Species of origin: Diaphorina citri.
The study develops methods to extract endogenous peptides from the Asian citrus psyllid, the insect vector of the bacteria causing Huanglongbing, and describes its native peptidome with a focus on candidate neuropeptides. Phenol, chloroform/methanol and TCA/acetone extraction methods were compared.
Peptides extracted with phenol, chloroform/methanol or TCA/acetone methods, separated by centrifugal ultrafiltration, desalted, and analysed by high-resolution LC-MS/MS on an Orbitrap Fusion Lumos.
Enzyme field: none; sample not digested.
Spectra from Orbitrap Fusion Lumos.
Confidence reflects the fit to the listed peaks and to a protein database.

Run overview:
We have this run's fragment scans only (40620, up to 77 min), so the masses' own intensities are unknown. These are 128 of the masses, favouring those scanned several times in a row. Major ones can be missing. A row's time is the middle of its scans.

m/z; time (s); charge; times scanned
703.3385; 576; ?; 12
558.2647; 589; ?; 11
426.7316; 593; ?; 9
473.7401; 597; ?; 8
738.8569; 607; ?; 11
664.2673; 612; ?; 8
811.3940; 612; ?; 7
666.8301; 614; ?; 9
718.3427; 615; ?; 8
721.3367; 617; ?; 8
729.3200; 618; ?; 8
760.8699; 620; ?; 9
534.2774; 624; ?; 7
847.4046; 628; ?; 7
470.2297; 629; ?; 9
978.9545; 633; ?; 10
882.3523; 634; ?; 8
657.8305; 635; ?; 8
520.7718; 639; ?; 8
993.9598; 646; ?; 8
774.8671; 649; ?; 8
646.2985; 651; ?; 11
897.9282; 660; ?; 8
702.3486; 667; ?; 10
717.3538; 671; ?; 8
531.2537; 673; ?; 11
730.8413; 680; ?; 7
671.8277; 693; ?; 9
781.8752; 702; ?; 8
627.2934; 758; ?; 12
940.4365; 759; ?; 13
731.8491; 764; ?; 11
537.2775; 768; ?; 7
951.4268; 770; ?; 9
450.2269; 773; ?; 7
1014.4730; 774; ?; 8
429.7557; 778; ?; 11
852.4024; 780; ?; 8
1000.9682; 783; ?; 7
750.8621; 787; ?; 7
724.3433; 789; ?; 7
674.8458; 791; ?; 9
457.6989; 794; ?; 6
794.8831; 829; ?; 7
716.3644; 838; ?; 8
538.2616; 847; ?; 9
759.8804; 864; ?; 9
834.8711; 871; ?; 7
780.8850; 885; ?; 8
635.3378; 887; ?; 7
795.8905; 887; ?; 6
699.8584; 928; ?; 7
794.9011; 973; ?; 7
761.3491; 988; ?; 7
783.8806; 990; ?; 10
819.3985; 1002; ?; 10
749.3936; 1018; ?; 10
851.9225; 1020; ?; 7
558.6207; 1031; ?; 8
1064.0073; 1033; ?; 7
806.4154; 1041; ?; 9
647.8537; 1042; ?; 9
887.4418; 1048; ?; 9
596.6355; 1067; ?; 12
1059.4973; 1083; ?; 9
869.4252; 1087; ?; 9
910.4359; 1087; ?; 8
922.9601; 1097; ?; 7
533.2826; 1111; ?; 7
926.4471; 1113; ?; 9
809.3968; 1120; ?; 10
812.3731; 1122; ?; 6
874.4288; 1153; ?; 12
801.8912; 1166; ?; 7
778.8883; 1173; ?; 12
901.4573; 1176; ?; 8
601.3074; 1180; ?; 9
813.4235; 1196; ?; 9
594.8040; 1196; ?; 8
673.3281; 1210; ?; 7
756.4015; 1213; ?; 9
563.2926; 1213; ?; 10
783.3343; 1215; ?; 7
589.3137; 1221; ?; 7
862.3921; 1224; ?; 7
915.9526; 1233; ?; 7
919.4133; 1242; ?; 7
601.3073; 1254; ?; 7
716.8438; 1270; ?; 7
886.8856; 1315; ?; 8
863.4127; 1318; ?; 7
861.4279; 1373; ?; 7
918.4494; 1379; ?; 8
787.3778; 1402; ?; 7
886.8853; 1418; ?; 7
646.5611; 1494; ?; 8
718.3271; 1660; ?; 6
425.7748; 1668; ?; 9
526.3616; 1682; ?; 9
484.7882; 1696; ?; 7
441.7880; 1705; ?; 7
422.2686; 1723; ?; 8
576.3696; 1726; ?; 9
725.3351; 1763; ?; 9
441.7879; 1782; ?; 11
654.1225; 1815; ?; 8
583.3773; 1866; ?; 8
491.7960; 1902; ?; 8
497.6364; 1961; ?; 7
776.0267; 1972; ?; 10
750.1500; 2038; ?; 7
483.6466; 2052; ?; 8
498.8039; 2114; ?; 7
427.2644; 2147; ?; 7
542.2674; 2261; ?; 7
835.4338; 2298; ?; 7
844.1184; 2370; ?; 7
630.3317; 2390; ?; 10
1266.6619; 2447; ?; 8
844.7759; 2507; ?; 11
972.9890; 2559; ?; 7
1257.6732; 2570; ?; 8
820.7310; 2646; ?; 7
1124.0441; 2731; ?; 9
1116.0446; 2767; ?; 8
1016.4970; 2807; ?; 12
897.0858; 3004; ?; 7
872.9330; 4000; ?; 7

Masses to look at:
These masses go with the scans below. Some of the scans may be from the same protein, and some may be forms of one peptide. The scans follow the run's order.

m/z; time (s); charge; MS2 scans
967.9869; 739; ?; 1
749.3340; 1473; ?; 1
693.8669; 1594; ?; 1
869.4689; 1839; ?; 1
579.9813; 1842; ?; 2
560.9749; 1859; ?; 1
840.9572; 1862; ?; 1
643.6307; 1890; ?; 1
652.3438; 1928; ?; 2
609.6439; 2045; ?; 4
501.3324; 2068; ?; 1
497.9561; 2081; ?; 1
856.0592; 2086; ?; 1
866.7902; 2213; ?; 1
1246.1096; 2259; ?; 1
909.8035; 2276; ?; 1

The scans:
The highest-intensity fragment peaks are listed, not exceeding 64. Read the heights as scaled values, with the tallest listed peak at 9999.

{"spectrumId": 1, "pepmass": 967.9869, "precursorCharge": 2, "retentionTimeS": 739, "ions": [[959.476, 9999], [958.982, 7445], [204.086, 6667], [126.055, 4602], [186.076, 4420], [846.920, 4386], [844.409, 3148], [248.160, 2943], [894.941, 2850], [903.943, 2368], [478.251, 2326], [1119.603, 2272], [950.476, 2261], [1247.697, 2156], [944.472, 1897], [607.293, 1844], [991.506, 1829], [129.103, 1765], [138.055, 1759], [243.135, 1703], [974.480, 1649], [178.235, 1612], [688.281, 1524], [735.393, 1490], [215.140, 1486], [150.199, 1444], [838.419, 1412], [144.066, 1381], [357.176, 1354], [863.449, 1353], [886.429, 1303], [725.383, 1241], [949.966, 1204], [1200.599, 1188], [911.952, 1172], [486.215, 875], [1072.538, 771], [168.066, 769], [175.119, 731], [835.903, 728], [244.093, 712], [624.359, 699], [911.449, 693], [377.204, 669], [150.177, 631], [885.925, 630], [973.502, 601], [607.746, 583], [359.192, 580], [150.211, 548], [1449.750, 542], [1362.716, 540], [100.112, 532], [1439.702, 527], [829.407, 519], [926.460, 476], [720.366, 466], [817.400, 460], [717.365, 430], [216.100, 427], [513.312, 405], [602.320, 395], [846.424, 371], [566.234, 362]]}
Annotation: 248.160 y2, 377.204 y3, 478.251 y4, 607.293 y5, 735.393 y6, 863.449 y7, 991.506 y8, 1119.603 y9, 1247.697 y10, 624.359 y10++, 1362.716 y11, 1449.750 y12, 725.383 y12++, 846.920 y14++, 911.449 y15++, 243.135 b2, 357.176 b3, 486.215 b4, 688.281 b6, 944.472 b8, 1072.538 b9, 1200.599 b10, 844.409 b14++, 894.941 b15++, 129.103 y1-H2O, 359.192 y3-H2O, 717.365 y6-H2O, 846.424 y7-NH3, 973.502 y8-H2O, 974.480 y8-NH3, 838.419 y14-NH3++, 926.460 b8-H2O, 1439.702 b12-H2O, 720.366 b12-H2O++, 835.903 b14-NH3++, 885.925 b15-H2O++, 886.429 b15-NH3++, 215.140 a2, 958.982 p-H2O++, 959.476 p-NH3++, 216.100 EN-CO internal, 244.093 EN internal, 513.312 KKQQ internal, 911.952 y15++ isotope
Candidate peptides:
#1 LENESDKKQQKETETK, 99%
Protein: Heat shock protein 83 (LOC103514323, A0A1S3D9T9)

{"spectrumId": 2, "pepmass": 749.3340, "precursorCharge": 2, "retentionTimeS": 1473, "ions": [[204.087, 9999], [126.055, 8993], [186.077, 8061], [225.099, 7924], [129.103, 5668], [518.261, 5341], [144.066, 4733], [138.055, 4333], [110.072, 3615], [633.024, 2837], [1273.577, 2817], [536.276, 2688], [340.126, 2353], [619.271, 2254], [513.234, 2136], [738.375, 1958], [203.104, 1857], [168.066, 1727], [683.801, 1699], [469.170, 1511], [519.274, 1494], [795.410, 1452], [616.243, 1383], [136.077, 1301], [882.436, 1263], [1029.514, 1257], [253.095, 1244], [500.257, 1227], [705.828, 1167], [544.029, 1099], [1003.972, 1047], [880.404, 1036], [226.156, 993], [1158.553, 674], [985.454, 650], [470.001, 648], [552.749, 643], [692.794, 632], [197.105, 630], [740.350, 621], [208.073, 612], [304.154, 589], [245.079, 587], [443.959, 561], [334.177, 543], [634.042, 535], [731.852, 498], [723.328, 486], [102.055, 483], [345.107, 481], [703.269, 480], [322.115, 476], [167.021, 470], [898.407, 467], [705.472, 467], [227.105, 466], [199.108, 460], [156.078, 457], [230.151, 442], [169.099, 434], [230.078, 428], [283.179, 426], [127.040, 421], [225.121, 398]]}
Annotation: 513.234 y4, 738.375 y6, 795.410 y7, 882.436 y8, 1029.514 y9, 1158.553 y10, 1273.577 y11, 705.828 y12++, 225.099 b2, 340.126 b3, 469.170 b4, 616.243 b5, 703.269 b6, 985.454 b9, 619.271 b11++, 683.801 b12++, 322.115 b3-H2O, 552.749 b10-H2O++, 197.105 a2, 283.179 GPK internal, 102.055 immonium E, 110.072 immonium H
Candidate peptides:
#1 SHDEFSGPKHDEL, 99%
Protein: peptidylprolyl isomerase (LOC103521664, A0A1S3DPH7)

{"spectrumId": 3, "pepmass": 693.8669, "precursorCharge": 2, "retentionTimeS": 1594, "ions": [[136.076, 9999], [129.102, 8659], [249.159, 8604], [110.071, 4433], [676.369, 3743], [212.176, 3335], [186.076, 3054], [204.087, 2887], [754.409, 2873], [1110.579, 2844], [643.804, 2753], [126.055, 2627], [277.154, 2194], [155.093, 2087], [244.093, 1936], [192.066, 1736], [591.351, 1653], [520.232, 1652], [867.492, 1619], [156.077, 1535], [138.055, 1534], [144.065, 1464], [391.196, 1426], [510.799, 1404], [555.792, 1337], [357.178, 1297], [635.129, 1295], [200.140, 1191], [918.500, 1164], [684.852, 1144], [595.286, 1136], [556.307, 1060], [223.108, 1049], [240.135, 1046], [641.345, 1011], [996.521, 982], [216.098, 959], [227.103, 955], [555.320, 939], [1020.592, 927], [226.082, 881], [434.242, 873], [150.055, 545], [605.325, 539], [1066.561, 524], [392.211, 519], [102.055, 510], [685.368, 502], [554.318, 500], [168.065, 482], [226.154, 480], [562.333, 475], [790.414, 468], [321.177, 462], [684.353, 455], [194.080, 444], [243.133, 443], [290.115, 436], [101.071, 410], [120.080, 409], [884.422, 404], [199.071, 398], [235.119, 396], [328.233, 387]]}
Annotation: 321.177 y3, 392.211 y4, 591.351 y6, 754.409 y7, 867.492 y8, 434.242 y8++, 996.521 y9, 1110.579 y10, 555.792 y10++, 277.154 b2, 391.196 b3, 520.232 b4, 1066.561 b9, 641.345 b11++, 249.159 a2, 684.852 p-H2O++, 328.233 KAK internal, 357.178 INE internal, 102.055 immonium E, 136.076 immonium Y
Candidate peptides:
#1 YINELYAKAKSS, 99%
Protein: Superoxide dismutase (LOC103506397, A0A1S3CW15)

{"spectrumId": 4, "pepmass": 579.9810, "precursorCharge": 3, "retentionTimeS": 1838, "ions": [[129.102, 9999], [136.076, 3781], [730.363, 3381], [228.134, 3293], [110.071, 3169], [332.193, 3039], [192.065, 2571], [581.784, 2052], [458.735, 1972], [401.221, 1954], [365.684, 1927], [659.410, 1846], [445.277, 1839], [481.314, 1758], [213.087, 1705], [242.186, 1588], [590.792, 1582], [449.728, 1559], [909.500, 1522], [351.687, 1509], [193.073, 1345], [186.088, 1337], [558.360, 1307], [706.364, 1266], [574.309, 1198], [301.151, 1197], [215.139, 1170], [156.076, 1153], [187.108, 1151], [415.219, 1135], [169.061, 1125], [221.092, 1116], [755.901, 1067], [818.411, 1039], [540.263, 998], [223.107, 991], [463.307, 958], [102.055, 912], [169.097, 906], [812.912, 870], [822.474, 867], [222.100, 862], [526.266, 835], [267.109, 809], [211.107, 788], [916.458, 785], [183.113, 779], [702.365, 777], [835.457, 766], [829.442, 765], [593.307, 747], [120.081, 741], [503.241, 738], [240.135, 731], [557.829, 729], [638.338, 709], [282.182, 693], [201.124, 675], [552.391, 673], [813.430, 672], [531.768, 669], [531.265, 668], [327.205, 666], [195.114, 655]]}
Annotation: 332.193 y3, 445.277 y4, 558.360 y5, 659.410 y6, 822.474 y7, 909.500 y8, 706.364 y12++, 755.901 y13++, 812.912 y14++, 228.134 b2, 327.205 b3, 593.307 b5, 730.363 b6, 365.684 b6++, 829.442 b7, 415.219 b7++, 916.458 b8, 458.735 b8++, 540.263 b9++, 590.792 b10++, 186.088 y2-H2O, 211.107 b2-NH3, 449.728 b8-H2O++, 531.265 b9-H2O++, 581.784 b10-H2O++, 638.338 b11-H2O++, 702.365 a6, 574.309 p-NH3+++, 169.097 VS-H2O internal, 187.108 VS internal, 215.139 TL internal, 242.186 LK internal, 267.109 HE internal, 102.055 immonium E, 110.071 immonium H, 136.076 immonium Y, 531.768 b9-H2O++ isotope
Candidate peptides:
#1 LNVHEHVSYTLLKEG-(-0.98), 99%
Protein: Succinate--CoA ligase [ADP-forming] subunit beta, mitochondrial (LOC103507361, A0A1S3CXT8)

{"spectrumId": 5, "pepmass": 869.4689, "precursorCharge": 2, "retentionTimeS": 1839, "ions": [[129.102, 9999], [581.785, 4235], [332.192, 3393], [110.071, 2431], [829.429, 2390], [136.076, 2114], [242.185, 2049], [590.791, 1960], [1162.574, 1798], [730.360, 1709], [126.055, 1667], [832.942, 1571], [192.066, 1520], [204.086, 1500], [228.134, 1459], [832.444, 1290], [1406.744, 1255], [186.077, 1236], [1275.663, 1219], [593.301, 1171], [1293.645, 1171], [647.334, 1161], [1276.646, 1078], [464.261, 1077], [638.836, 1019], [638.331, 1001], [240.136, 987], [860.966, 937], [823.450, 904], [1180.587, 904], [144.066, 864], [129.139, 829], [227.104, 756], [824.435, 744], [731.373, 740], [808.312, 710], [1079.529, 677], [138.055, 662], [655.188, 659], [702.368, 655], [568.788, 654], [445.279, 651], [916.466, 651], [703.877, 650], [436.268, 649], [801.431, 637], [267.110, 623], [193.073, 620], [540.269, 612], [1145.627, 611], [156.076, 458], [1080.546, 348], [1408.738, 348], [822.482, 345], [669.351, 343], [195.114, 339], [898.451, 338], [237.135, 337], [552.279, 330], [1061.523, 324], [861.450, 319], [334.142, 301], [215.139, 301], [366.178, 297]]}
Same neutral mass as scan 4, at another charge and at about the same time. The peaks in common include scan 4's b6, b7, b8, b9++, b10++, y3, y4 and y7.
Annotation: 332.192 y3, 445.279 y4, 822.482 y7, 1145.627 y10, 228.134 b2, 464.261 b4, 593.301 b5, 730.360 b6, 829.429 b7, 916.466 b8, 1079.529 b9, 540.269 b9++, 1180.587 b10, 590.791 b10++, 1293.645 b11, 647.334 b11++, 1406.744 b12, 703.877 b12++, 832.444 b14++, 898.451 b8-H2O, 1061.523 b9-H2O, 1162.574 b10-H2O, 581.785 b10-H2O++, 1275.663 b11-H2O, 1276.646 b11-NH3, 638.331 b11-H2O++, 823.450 b14-H2O++, 436.268 a4, 702.368 a6, 801.431 a7, 860.966 p-NH3++, 215.139 TL internal, 237.135 VH internal, 242.185 LK internal, 267.110 HE internal, 366.178 VHE internal, 110.071 immonium H, 136.076 immonium Y, 638.836 b11-H2O++ isotope, 832.942 b14++ isotope
Candidate peptides:
#1 LNVHEHVSYTLLKEG-(-0.98), 99%
Protein: Succinate--CoA ligase [ADP-forming] subunit beta, mitochondrial (LOC103507361, A0A1S3CXT8)

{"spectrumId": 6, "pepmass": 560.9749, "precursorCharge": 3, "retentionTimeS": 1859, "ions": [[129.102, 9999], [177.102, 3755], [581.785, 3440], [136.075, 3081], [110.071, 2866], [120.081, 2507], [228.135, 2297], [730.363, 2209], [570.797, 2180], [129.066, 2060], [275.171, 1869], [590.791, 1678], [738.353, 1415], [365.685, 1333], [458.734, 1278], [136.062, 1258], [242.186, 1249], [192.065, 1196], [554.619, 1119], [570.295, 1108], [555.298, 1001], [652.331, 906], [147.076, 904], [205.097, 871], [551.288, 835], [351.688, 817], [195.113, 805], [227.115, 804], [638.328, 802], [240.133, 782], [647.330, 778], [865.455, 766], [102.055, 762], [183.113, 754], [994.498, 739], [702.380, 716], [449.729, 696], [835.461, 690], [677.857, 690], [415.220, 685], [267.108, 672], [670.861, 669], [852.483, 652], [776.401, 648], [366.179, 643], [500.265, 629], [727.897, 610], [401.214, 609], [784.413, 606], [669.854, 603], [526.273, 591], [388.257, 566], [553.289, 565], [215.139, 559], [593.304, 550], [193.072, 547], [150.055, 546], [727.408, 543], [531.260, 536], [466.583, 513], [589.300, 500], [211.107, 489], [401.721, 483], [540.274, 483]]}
Against scan 4, the neutral mass is about 57.02 Da lighter. Shared peaks include that scan's b2, b5, b6, b6++, b7++, b8++ and b10++. Shifted by that mass, divided by the ion's charge: scan 4's y3 to 275.171 (y2 here), y4 to 388.257 (y3 here), y8 to 852.483 (y7 here), y12++ to 677.857 (y11++ here), y14++ to 784.413 (y13++ here).
Annotation: 147.076 y1, 275.171 y2, 388.257 y3, 852.483 y7, 677.857 y11++, 784.413 y13++, 228.135 b2, 593.304 b5, 730.363 b6, 365.685 b6++, 415.220 b7++, 458.734 b8++, 590.791 b10++, 647.330 b11++, 129.066 y1-H2O, 835.461 y7-NH3, 211.107 b2-NH3, 449.729 b8-H2O++, 531.260 b9-H2O++, 581.785 b10-H2O++, 638.328 b11-H2O++, 555.298 p-NH3+++, 215.139 TL internal, 242.186 LK internal, 267.108 HE internal, 366.179 VHE internal, 102.055 immonium E, 110.071 immonium H, 136.075 immonium Y
Candidate peptides:
#1 LNVHEHVSYTLLKE-(-0.98), 99%
Protein: Succinate--CoA ligase [ADP-forming] subunit beta, mitochondrial (LOC103507361, A0A1S3CXT8)

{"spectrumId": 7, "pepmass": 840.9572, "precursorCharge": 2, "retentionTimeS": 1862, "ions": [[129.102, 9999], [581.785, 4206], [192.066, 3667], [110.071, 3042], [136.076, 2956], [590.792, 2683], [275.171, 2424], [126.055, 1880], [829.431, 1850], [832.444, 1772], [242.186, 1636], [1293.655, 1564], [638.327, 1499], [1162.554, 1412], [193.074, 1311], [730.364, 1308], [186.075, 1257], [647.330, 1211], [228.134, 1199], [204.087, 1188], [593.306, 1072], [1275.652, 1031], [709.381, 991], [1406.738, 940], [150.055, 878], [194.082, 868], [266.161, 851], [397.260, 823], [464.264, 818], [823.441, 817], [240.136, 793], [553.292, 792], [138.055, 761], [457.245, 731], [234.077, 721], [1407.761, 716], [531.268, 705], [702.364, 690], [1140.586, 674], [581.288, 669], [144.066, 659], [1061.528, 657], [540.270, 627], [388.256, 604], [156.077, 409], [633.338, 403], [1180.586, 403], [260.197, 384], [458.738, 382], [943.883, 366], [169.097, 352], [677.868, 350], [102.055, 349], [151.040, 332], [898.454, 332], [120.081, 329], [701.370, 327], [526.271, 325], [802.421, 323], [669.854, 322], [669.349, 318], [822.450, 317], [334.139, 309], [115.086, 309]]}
Same neutral mass as scan 6, at another charge and at about the same time. Recurring here: that scan's b5, b6, b8++, b10++, b11++, y2, y3 and y11++.
Annotation: 275.171 y2, 388.256 y3, 677.868 y11++, 228.134 b2, 464.264 b4, 593.306 b5, 730.364 b6, 829.431 b7, 458.738 b8++, 540.270 b9++, 1180.586 b10, 590.792 b10++, 1293.655 b11, 647.330 b11++, 1406.738 b12, 669.349 y11-NH3++, 898.454 b8-H2O, 1061.528 b9-H2O, 531.268 b9-H2O++, 1162.554 b10-H2O, 581.785 b10-H2O++, 1275.652 b11-H2O, 638.327 b11-H2O++, 832.444 p-NH3++, 242.186 LK internal, 102.055 immonium E, 110.071 immonium H, 136.076 immonium Y, 669.854 y11-NH3++ isotope
Candidate peptides:
#1 LNVHEHVSYTLLKE-(-0.98), 99%
Protein: Succinate--CoA ligase [ADP-forming] subunit beta, mitochondrial (LOC103507361, A0A1S3CXT8)

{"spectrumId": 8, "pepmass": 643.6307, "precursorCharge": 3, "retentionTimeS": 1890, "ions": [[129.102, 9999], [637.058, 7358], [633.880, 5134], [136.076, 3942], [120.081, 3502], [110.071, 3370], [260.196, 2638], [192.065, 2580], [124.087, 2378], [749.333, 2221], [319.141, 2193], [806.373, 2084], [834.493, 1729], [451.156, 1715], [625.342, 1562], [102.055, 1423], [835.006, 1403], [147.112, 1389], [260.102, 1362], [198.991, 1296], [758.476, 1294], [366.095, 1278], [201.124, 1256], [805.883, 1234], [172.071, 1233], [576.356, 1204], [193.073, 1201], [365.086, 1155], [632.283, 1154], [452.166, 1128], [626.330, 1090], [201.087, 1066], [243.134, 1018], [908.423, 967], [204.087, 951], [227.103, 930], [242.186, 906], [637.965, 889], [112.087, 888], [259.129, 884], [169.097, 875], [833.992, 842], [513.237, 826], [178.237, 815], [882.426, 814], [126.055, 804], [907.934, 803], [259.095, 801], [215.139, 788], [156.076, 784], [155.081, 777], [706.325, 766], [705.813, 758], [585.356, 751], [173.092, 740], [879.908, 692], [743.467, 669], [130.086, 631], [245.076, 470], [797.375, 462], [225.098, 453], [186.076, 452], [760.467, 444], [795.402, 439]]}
Relative to scan 2, the neutral mass is about 431.22 Da heavier. Shared peaks include that scan's y4, y7, y8 and y12++.
Annotation: 513.237 y4, 795.402 y7, 882.426 y8, 705.813 y12++, 749.333 y13++, 805.883 y14++, 907.934 y16++, 172.071 b2, 319.141 b3, 243.134 y2-H2O, 797.375 y14-NH3++, 637.965 p-NH3+++, 102.055 immonium E, 110.071 immonium H, 120.081 immonium F
Candidate peptides:
#1 NGFISHDEFSGPKHDEL, 99%
Protein: peptidylprolyl isomerase (LOC103521664, A0A1S3DPH7)

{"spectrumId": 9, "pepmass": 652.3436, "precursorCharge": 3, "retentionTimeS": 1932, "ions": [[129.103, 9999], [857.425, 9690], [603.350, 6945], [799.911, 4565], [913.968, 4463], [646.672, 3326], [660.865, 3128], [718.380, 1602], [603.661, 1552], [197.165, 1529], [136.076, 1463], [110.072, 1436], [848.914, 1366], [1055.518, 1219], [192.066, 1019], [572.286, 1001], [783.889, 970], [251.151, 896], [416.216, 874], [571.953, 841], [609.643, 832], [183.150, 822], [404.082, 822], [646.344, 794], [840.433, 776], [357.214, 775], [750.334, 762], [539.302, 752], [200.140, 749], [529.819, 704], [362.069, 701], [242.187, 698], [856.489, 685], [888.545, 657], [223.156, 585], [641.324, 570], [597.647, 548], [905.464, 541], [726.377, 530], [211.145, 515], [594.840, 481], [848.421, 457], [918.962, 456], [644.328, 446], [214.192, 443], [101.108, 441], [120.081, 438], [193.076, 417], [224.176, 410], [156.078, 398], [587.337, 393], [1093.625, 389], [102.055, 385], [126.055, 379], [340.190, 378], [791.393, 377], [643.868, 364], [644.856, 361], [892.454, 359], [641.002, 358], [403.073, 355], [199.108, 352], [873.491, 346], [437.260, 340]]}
Annotation: 437.260 y7++, 539.302 y9++, 603.350 y10++, 660.865 y11++, 718.380 y12++, 799.911 y13++, 857.425 y14++, 571.953 y14+++, 913.968 y15++, 609.643 y15+++, 242.187 b2, 357.214 b3, 750.334 b6, 856.489 y7-NH3, 594.840 y10-NH3++, 791.393 y13-NH3++, 848.421 y14-H2O++, 848.914 y14-NH3++, 224.176 b2-H2O, 340.190 b3-NH3, 101.108 a1, 214.192 a2, 646.344 p-H2O+++, 646.672 p-NH3+++, 183.150 PL-CO internal, 211.145 PL internal, 120.081 immonium F, 136.076 immonium Y, 572.286 y14+++ isotope
Candidate peptides:
#1 KIDYDDKGFPLGQRRF, 99%
Protein: Endocuticle structural glycoprotein SgAbd-2-like (LOC103514153, A0A1S3DGD9)

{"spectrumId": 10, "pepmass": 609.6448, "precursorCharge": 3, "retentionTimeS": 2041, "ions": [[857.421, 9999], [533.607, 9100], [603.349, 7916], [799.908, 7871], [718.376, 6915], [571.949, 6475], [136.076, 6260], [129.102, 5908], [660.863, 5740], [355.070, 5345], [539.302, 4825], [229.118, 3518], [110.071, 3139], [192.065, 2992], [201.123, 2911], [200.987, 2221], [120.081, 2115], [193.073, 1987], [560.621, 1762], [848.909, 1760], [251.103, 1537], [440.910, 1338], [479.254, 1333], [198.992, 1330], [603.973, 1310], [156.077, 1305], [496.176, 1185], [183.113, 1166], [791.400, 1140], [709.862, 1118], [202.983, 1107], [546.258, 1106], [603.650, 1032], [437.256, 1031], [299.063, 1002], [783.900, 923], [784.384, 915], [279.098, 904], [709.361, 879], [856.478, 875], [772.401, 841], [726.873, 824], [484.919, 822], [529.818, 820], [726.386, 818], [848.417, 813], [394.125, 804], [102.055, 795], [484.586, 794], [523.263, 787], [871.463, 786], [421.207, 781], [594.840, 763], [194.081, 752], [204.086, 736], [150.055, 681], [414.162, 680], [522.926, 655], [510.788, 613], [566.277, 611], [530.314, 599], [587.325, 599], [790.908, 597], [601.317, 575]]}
Compared with scan 9, this peptide measures about 128.10 Da lighter. Recurring here: scan 9's y7++, y9++, y10++, y11++, y12++, y13++, y14++ and y14+++. Moved by the same mass: scan 9's b3 to 229.118 (b2 here).
Annotation: 437.256 y7++, 510.788 y8++, 539.302 y9++, 603.349 y10++, 660.863 y11++, 718.376 y12++, 479.254 y12+++, 799.908 y13++, 533.607 y13+++, 857.421 y14++, 571.949 y14+++, 229.118 b2, 856.478 y7-NH3, 594.840 y10-NH3++, 709.862 y12-NH3++, 790.908 y13-H2O++, 791.400 y13-NH3++, 848.417 y14-H2O++, 848.909 y14-NH3++, 201.123 a2, 603.973 p-NH3+++, 251.103 DY-CO internal, 279.098 DY internal, 394.125 DYD internal, 120.081 immonium F, 136.076 immonium Y
Candidate peptides:
#1 IDYDDKGFPLGQRRF, 99%
Protein: Endocuticle structural glycoprotein SgAbd-2-like (LOC103514153, A0A1S3DGD9)

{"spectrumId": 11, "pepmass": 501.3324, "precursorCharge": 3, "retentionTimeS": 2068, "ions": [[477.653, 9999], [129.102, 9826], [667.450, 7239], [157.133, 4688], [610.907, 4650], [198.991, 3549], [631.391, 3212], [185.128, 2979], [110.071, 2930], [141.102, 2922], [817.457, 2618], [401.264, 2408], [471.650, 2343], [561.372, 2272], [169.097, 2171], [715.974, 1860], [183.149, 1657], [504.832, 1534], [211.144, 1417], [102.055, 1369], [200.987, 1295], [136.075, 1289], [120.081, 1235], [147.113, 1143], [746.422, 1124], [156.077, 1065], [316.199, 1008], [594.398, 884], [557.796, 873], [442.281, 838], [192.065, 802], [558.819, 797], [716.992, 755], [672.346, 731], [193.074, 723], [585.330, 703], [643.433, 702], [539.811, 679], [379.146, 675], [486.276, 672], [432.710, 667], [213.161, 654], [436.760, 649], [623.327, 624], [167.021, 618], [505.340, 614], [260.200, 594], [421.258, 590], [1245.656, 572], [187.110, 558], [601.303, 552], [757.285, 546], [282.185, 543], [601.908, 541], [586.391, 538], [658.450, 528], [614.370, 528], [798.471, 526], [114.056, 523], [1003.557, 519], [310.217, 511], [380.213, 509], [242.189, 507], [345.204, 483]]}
Annotation: 147.113 y1, 260.200 y2, 504.832 y8++, 561.372 y9++, 610.907 y10++, 667.450 y11++, 715.974 y12++, 477.653 y12+++, 169.097 b2, 631.391 b6, 316.199 b6++, 129.102 y1-H2O, 601.908 y10-H2O++, 658.450 y11-H2O++, 141.102 a2, 102.055 immonium E, 110.071 immonium H
Candidate peptides:
#1 APLVIHEIKKIIK, 99%
Protein: Uncharacterized protein LOC103513455 (LOC103513455, A0A1S3D8G3)

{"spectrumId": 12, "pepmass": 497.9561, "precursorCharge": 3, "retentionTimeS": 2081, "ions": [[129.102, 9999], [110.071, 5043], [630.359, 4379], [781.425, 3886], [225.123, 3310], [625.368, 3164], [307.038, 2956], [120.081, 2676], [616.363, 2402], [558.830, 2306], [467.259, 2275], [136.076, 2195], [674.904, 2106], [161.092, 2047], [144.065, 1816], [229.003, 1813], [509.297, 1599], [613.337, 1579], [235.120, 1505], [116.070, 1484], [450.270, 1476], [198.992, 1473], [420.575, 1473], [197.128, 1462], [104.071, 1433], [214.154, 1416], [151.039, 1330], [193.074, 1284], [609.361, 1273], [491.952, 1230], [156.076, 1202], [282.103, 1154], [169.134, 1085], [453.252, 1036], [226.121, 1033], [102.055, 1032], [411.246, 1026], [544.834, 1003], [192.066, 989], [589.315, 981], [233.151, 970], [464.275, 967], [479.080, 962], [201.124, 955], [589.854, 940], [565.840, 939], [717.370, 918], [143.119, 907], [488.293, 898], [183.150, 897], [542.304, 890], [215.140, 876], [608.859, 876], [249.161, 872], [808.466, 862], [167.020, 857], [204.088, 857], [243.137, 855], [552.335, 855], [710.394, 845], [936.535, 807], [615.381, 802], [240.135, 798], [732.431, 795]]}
Annotation: 233.151 y2, 467.259 y4, 808.466 y7, 936.535 y8, 589.854 y10++, 625.368 y11++, 674.904 y12++, 450.270 y12+++, 144.065 b1, 243.137 b2, 630.359 b11++, 102.055 y1-H2O, 616.363 y11-H2O++, 225.123 b2-H2O, 116.070 a1, 215.140 a2, 491.952 p-H2O+++, 110.071 immonium H
Candidate peptides:
#1 (+42.01)-TVANKKVELPHLT, 99%
Protein: Uncharacterized protein LOC103519425 (LOC103519425, A0A1S3DK96)

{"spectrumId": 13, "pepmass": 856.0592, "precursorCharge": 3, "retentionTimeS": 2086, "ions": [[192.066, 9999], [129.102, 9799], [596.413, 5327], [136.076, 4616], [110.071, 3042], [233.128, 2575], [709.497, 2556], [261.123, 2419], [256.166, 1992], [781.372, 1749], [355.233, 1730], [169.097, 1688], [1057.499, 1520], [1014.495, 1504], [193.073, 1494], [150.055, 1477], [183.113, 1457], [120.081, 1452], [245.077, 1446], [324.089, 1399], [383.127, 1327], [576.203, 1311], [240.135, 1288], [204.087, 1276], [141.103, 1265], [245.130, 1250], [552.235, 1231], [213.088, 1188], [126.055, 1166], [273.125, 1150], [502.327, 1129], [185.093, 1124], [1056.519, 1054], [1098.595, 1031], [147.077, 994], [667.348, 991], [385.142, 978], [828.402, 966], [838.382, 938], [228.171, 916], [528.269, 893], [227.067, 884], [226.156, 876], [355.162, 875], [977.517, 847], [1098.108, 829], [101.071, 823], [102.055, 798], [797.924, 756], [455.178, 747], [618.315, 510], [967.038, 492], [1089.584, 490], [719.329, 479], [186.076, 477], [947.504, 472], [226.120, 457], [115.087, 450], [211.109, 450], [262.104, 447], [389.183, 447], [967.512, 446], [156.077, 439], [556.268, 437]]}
Annotation: 147.077 y1, 262.104 y2, 618.315 y5, 781.372 y6, 1057.499 y8, 1056.519 y18++, 211.109 b2, 455.178 b4, 552.235 b5, 245.077 y2-NH3, 183.113 a2, 101.071 immonium Q, 102.055 immonium E, 120.081 immonium F, 136.076 immonium Y
Candidate peptides:
#1 (-17.03)-QVEDPAGEKPSPYQFEYKVEDQ, 90%
Protein: Pro-resilin-like (LOC103506880, A0A1S3CX47)

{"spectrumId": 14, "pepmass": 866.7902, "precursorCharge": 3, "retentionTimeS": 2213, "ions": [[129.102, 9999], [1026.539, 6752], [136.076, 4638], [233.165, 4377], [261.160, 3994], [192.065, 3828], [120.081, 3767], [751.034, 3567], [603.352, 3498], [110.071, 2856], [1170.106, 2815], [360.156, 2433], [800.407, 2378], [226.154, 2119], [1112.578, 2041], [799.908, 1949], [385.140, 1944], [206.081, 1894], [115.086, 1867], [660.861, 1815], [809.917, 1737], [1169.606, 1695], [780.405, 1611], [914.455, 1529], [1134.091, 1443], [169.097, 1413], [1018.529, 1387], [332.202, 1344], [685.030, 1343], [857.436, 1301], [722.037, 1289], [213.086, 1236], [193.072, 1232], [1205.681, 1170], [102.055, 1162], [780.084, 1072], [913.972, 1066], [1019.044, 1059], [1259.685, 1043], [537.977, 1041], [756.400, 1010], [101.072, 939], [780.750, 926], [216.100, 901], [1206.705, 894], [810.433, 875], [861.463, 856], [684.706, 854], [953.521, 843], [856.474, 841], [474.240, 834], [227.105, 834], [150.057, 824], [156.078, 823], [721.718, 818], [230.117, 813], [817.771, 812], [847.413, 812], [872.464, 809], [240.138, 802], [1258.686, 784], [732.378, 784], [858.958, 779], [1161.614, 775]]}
Relative to scan 9, the neutral mass is about 643.34 Da heavier. The peaks in common include that scan's y10++, y11++, y13++, y14++ and y15++.
Annotation: 1205.681 y10, 603.352 y10++, 660.861 y11++, 799.908 y13++, 857.436 y14++, 913.972 y15++, 1026.539 y17++, 1134.091 y19++, 1169.606 y20++, 817.771 y21+++, 261.160 b2, 332.202 b3, 856.474 y7-NH3, 233.165 a2, 101.072 immonium Q, 120.081 immonium F, 136.076 immonium Y, 800.407 y13++ isotope, 1170.106 y20++ isotope
Candidate peptides:
#1 FLASQPKIDYDDKGFPLGQRRF, 90%
Protein: Endocuticle structural glycoprotein SgAbd-2-like (LOC103514153, A0A1S3DGD9)

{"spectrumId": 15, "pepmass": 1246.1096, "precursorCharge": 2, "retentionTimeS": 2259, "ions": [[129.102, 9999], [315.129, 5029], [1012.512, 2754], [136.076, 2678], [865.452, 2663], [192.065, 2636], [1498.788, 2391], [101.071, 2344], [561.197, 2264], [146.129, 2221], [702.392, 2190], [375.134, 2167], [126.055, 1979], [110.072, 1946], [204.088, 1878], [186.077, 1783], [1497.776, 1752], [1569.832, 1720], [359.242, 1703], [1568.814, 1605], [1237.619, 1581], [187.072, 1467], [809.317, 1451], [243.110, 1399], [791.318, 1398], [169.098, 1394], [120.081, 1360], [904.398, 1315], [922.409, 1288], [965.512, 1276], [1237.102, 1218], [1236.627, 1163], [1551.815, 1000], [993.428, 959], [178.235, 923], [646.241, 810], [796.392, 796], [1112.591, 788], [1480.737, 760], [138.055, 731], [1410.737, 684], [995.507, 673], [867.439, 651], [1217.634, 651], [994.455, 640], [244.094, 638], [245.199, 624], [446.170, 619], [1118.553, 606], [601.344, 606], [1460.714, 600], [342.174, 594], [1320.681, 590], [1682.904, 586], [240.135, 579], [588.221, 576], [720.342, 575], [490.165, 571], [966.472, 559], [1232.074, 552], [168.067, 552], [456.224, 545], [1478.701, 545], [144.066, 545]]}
Annotation: 1112.591 y9, 1498.788 y13, 1569.832 y14, 1682.904 y15, 187.072 b2, 315.129 b3, 446.170 b4, 561.197 b5, 809.317 b7, 922.409 b8, 993.428 b9, 1478.701 b14, 129.102 y1-H2O, 995.507 y8-H2O, 1480.737 y13-H2O, 1551.815 y14-H2O, 791.318 b7-H2O, 904.398 b8-H2O, 1237.102 p-H2O++, 375.134 DQM internal, 456.224 NQNV internal, 490.165 DQMD internal, 101.071 immonium Q, 120.081 immonium F, 136.076 immonium Y
Candidate peptides:
#1 ADQMDFTLASGNKVFYTNQNVK, 90%
Protein: ATP synthase F(1) complex subunit delta, mitochondrial (LOC103511460, A0A1S3D4R1)

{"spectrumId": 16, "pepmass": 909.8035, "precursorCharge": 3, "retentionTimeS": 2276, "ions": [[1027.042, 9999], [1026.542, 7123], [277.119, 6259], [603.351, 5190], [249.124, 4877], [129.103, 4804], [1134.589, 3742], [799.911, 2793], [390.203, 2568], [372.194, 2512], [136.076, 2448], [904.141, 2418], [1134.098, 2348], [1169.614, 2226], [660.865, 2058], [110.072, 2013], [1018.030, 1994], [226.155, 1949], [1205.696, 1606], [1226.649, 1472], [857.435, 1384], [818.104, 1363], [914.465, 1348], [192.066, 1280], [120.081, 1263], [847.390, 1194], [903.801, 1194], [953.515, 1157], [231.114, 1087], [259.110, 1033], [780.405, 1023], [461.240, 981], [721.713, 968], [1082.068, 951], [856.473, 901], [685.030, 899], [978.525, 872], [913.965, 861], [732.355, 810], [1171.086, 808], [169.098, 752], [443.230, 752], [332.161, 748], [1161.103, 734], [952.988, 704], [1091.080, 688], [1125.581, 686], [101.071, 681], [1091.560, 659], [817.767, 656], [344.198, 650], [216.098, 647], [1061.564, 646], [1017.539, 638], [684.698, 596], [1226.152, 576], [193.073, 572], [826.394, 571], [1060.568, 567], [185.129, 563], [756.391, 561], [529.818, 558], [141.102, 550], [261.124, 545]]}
Against scan 14, this peptide measures about 129.04 Da heavier. The peaks in common include scan 14's y11++, y13++, y14++, y15++, y17++, y19++, y20++ and y21+++. Moved by the same mass: that scan's b2 to 390.203 (b3 here), b3 to 461.240 (b4 here).
Annotation: 1205.696 y10, 603.351 y10++, 660.865 y11++, 799.911 y13++, 857.435 y14++, 913.965 y15++, 1026.542 y17++, 1134.098 y19++, 1169.614 y20++, 1226.152 y21++, 817.767 y21+++, 277.119 b2, 390.203 b3, 461.240 b4, 856.473 y7-NH3, 1060.568 y9-NH3, 1017.539 y17-H2O++, 1018.030 y17-NH3++, 1082.068 y18-NH3++, 1125.581 y19-NH3++, 1161.103 y20-NH3++, 259.110 b2-H2O, 372.194 b3-H2O, 443.230 b4-H2O, 249.124 a2, 903.801 p-H2O+++, 904.141 p-NH3+++, 185.129 LA internal, 216.098 SQ internal, 226.155 PK internal, 732.355 PKIDYD internal, 101.071 immonium Q, 120.081 immonium F, 136.076 immonium Y, 818.104 y21+++ isotope, 914.465 y15++ isotope, 1027.042 y17++ isotope, 1061.564 y9-NH3 isotope, 1226.649 y21++ isotope
Candidate peptides:
#1 EFLASQPKIDYDDKGFPLGQRRF, 90%
Protein: Endocuticle structural glycoprotein SgAbd-2-like (LOC103514153, A0A1S3DGD9)

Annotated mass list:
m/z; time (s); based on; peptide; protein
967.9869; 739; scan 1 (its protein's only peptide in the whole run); LENESDKKQQKETETK; Heat shock protein 83 (A0A1S3D9T9) (rests on one peptide)
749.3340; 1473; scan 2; SHDEFSGPKHDEL; peptidylprolyl isomerase (A0A1S3DPH7)
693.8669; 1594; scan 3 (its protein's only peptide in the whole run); YINELYAKAKSS; Superoxide dismutase (A0A1S3CW15) (rests on one peptide)
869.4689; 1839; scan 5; LNVHEHVSYTLLKEG-(-0.98); Succinate--CoA ligase [ADP-forming] subunit beta, mitochondrial (A0A1S3CXT8)
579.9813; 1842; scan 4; LNVHEHVSYTLLKEG-(-0.98); Succinate--CoA ligase [ADP-forming] subunit beta, mitochondrial (A0A1S3CXT8)
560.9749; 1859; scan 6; LNVHEHVSYTLLKE-(-0.98); Succinate--CoA ligase [ADP-forming] subunit beta, mitochondrial (A0A1S3CXT8)
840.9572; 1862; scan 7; LNVHEHVSYTLLKE-(-0.98); Succinate--CoA ligase [ADP-forming] subunit beta, mitochondrial (A0A1S3CXT8)
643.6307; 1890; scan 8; NGFISHDEFSGPKHDEL; peptidylprolyl isomerase (A0A1S3DPH7)
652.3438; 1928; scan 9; KIDYDDKGFPLGQRRF; Endocuticle structural glycoprotein SgAbd-2-like (A0A1S3DGD9)
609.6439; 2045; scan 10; IDYDDKGFPLGQRRF; Endocuticle structural glycoprotein SgAbd-2-like (A0A1S3DGD9)
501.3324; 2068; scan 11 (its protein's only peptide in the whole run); APLVIHEIKKIIK; Uncharacterized protein LOC103513455 (A0A1S3D8G3) (rests on one peptide)
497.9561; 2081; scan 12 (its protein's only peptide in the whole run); (+42.01)-TVANKKVELPHLT; Uncharacterized protein LOC103519425 (A0A1S3DK96) (rests on one peptide)
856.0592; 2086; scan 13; (-17.03)-QVEDPAGEKPSPYQFEYKVEDQ; Pro-resilin-like (A0A1S3CX47)
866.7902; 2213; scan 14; FLASQPKIDYDDKGFPLGQRRF; Endocuticle structural glycoprotein SgAbd-2-like (A0A1S3DGD9)
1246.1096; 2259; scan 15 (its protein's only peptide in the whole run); ADQMDFTLASGNKVFYTNQNVK; ATP synthase F(1) complex subunit delta, mitochondrial (A0A1S3D4R1) (rests on one peptide)
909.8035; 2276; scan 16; EFLASQPKIDYDDKGFPLGQRRF; Endocuticle structural glycoprotein SgAbd-2-like (A0A1S3DGD9)

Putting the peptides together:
- Scans 2 and 8: 2 peptides of peptidylprolyl isomerase (LOC103521664, A0A1S3DPH7). These scans cover residues 110-126 of its 126 residues.
- Scans 4, 5, 6 and 7: 2 peptides of Succinate--CoA ligase [ADP-forming] subunit beta, mitochondrial (LOC103507361, A0A1S3CXT8). These scans cover residues 35-49 of its 444 residues.
- Scans 9, 10, 14 and 16: 4 peptides of Endocuticle structural glycoprotein SgAbd-2-like (LOC103514153, A0A1S3DGD9). These scans cover residues 124-146 of its 146 residues.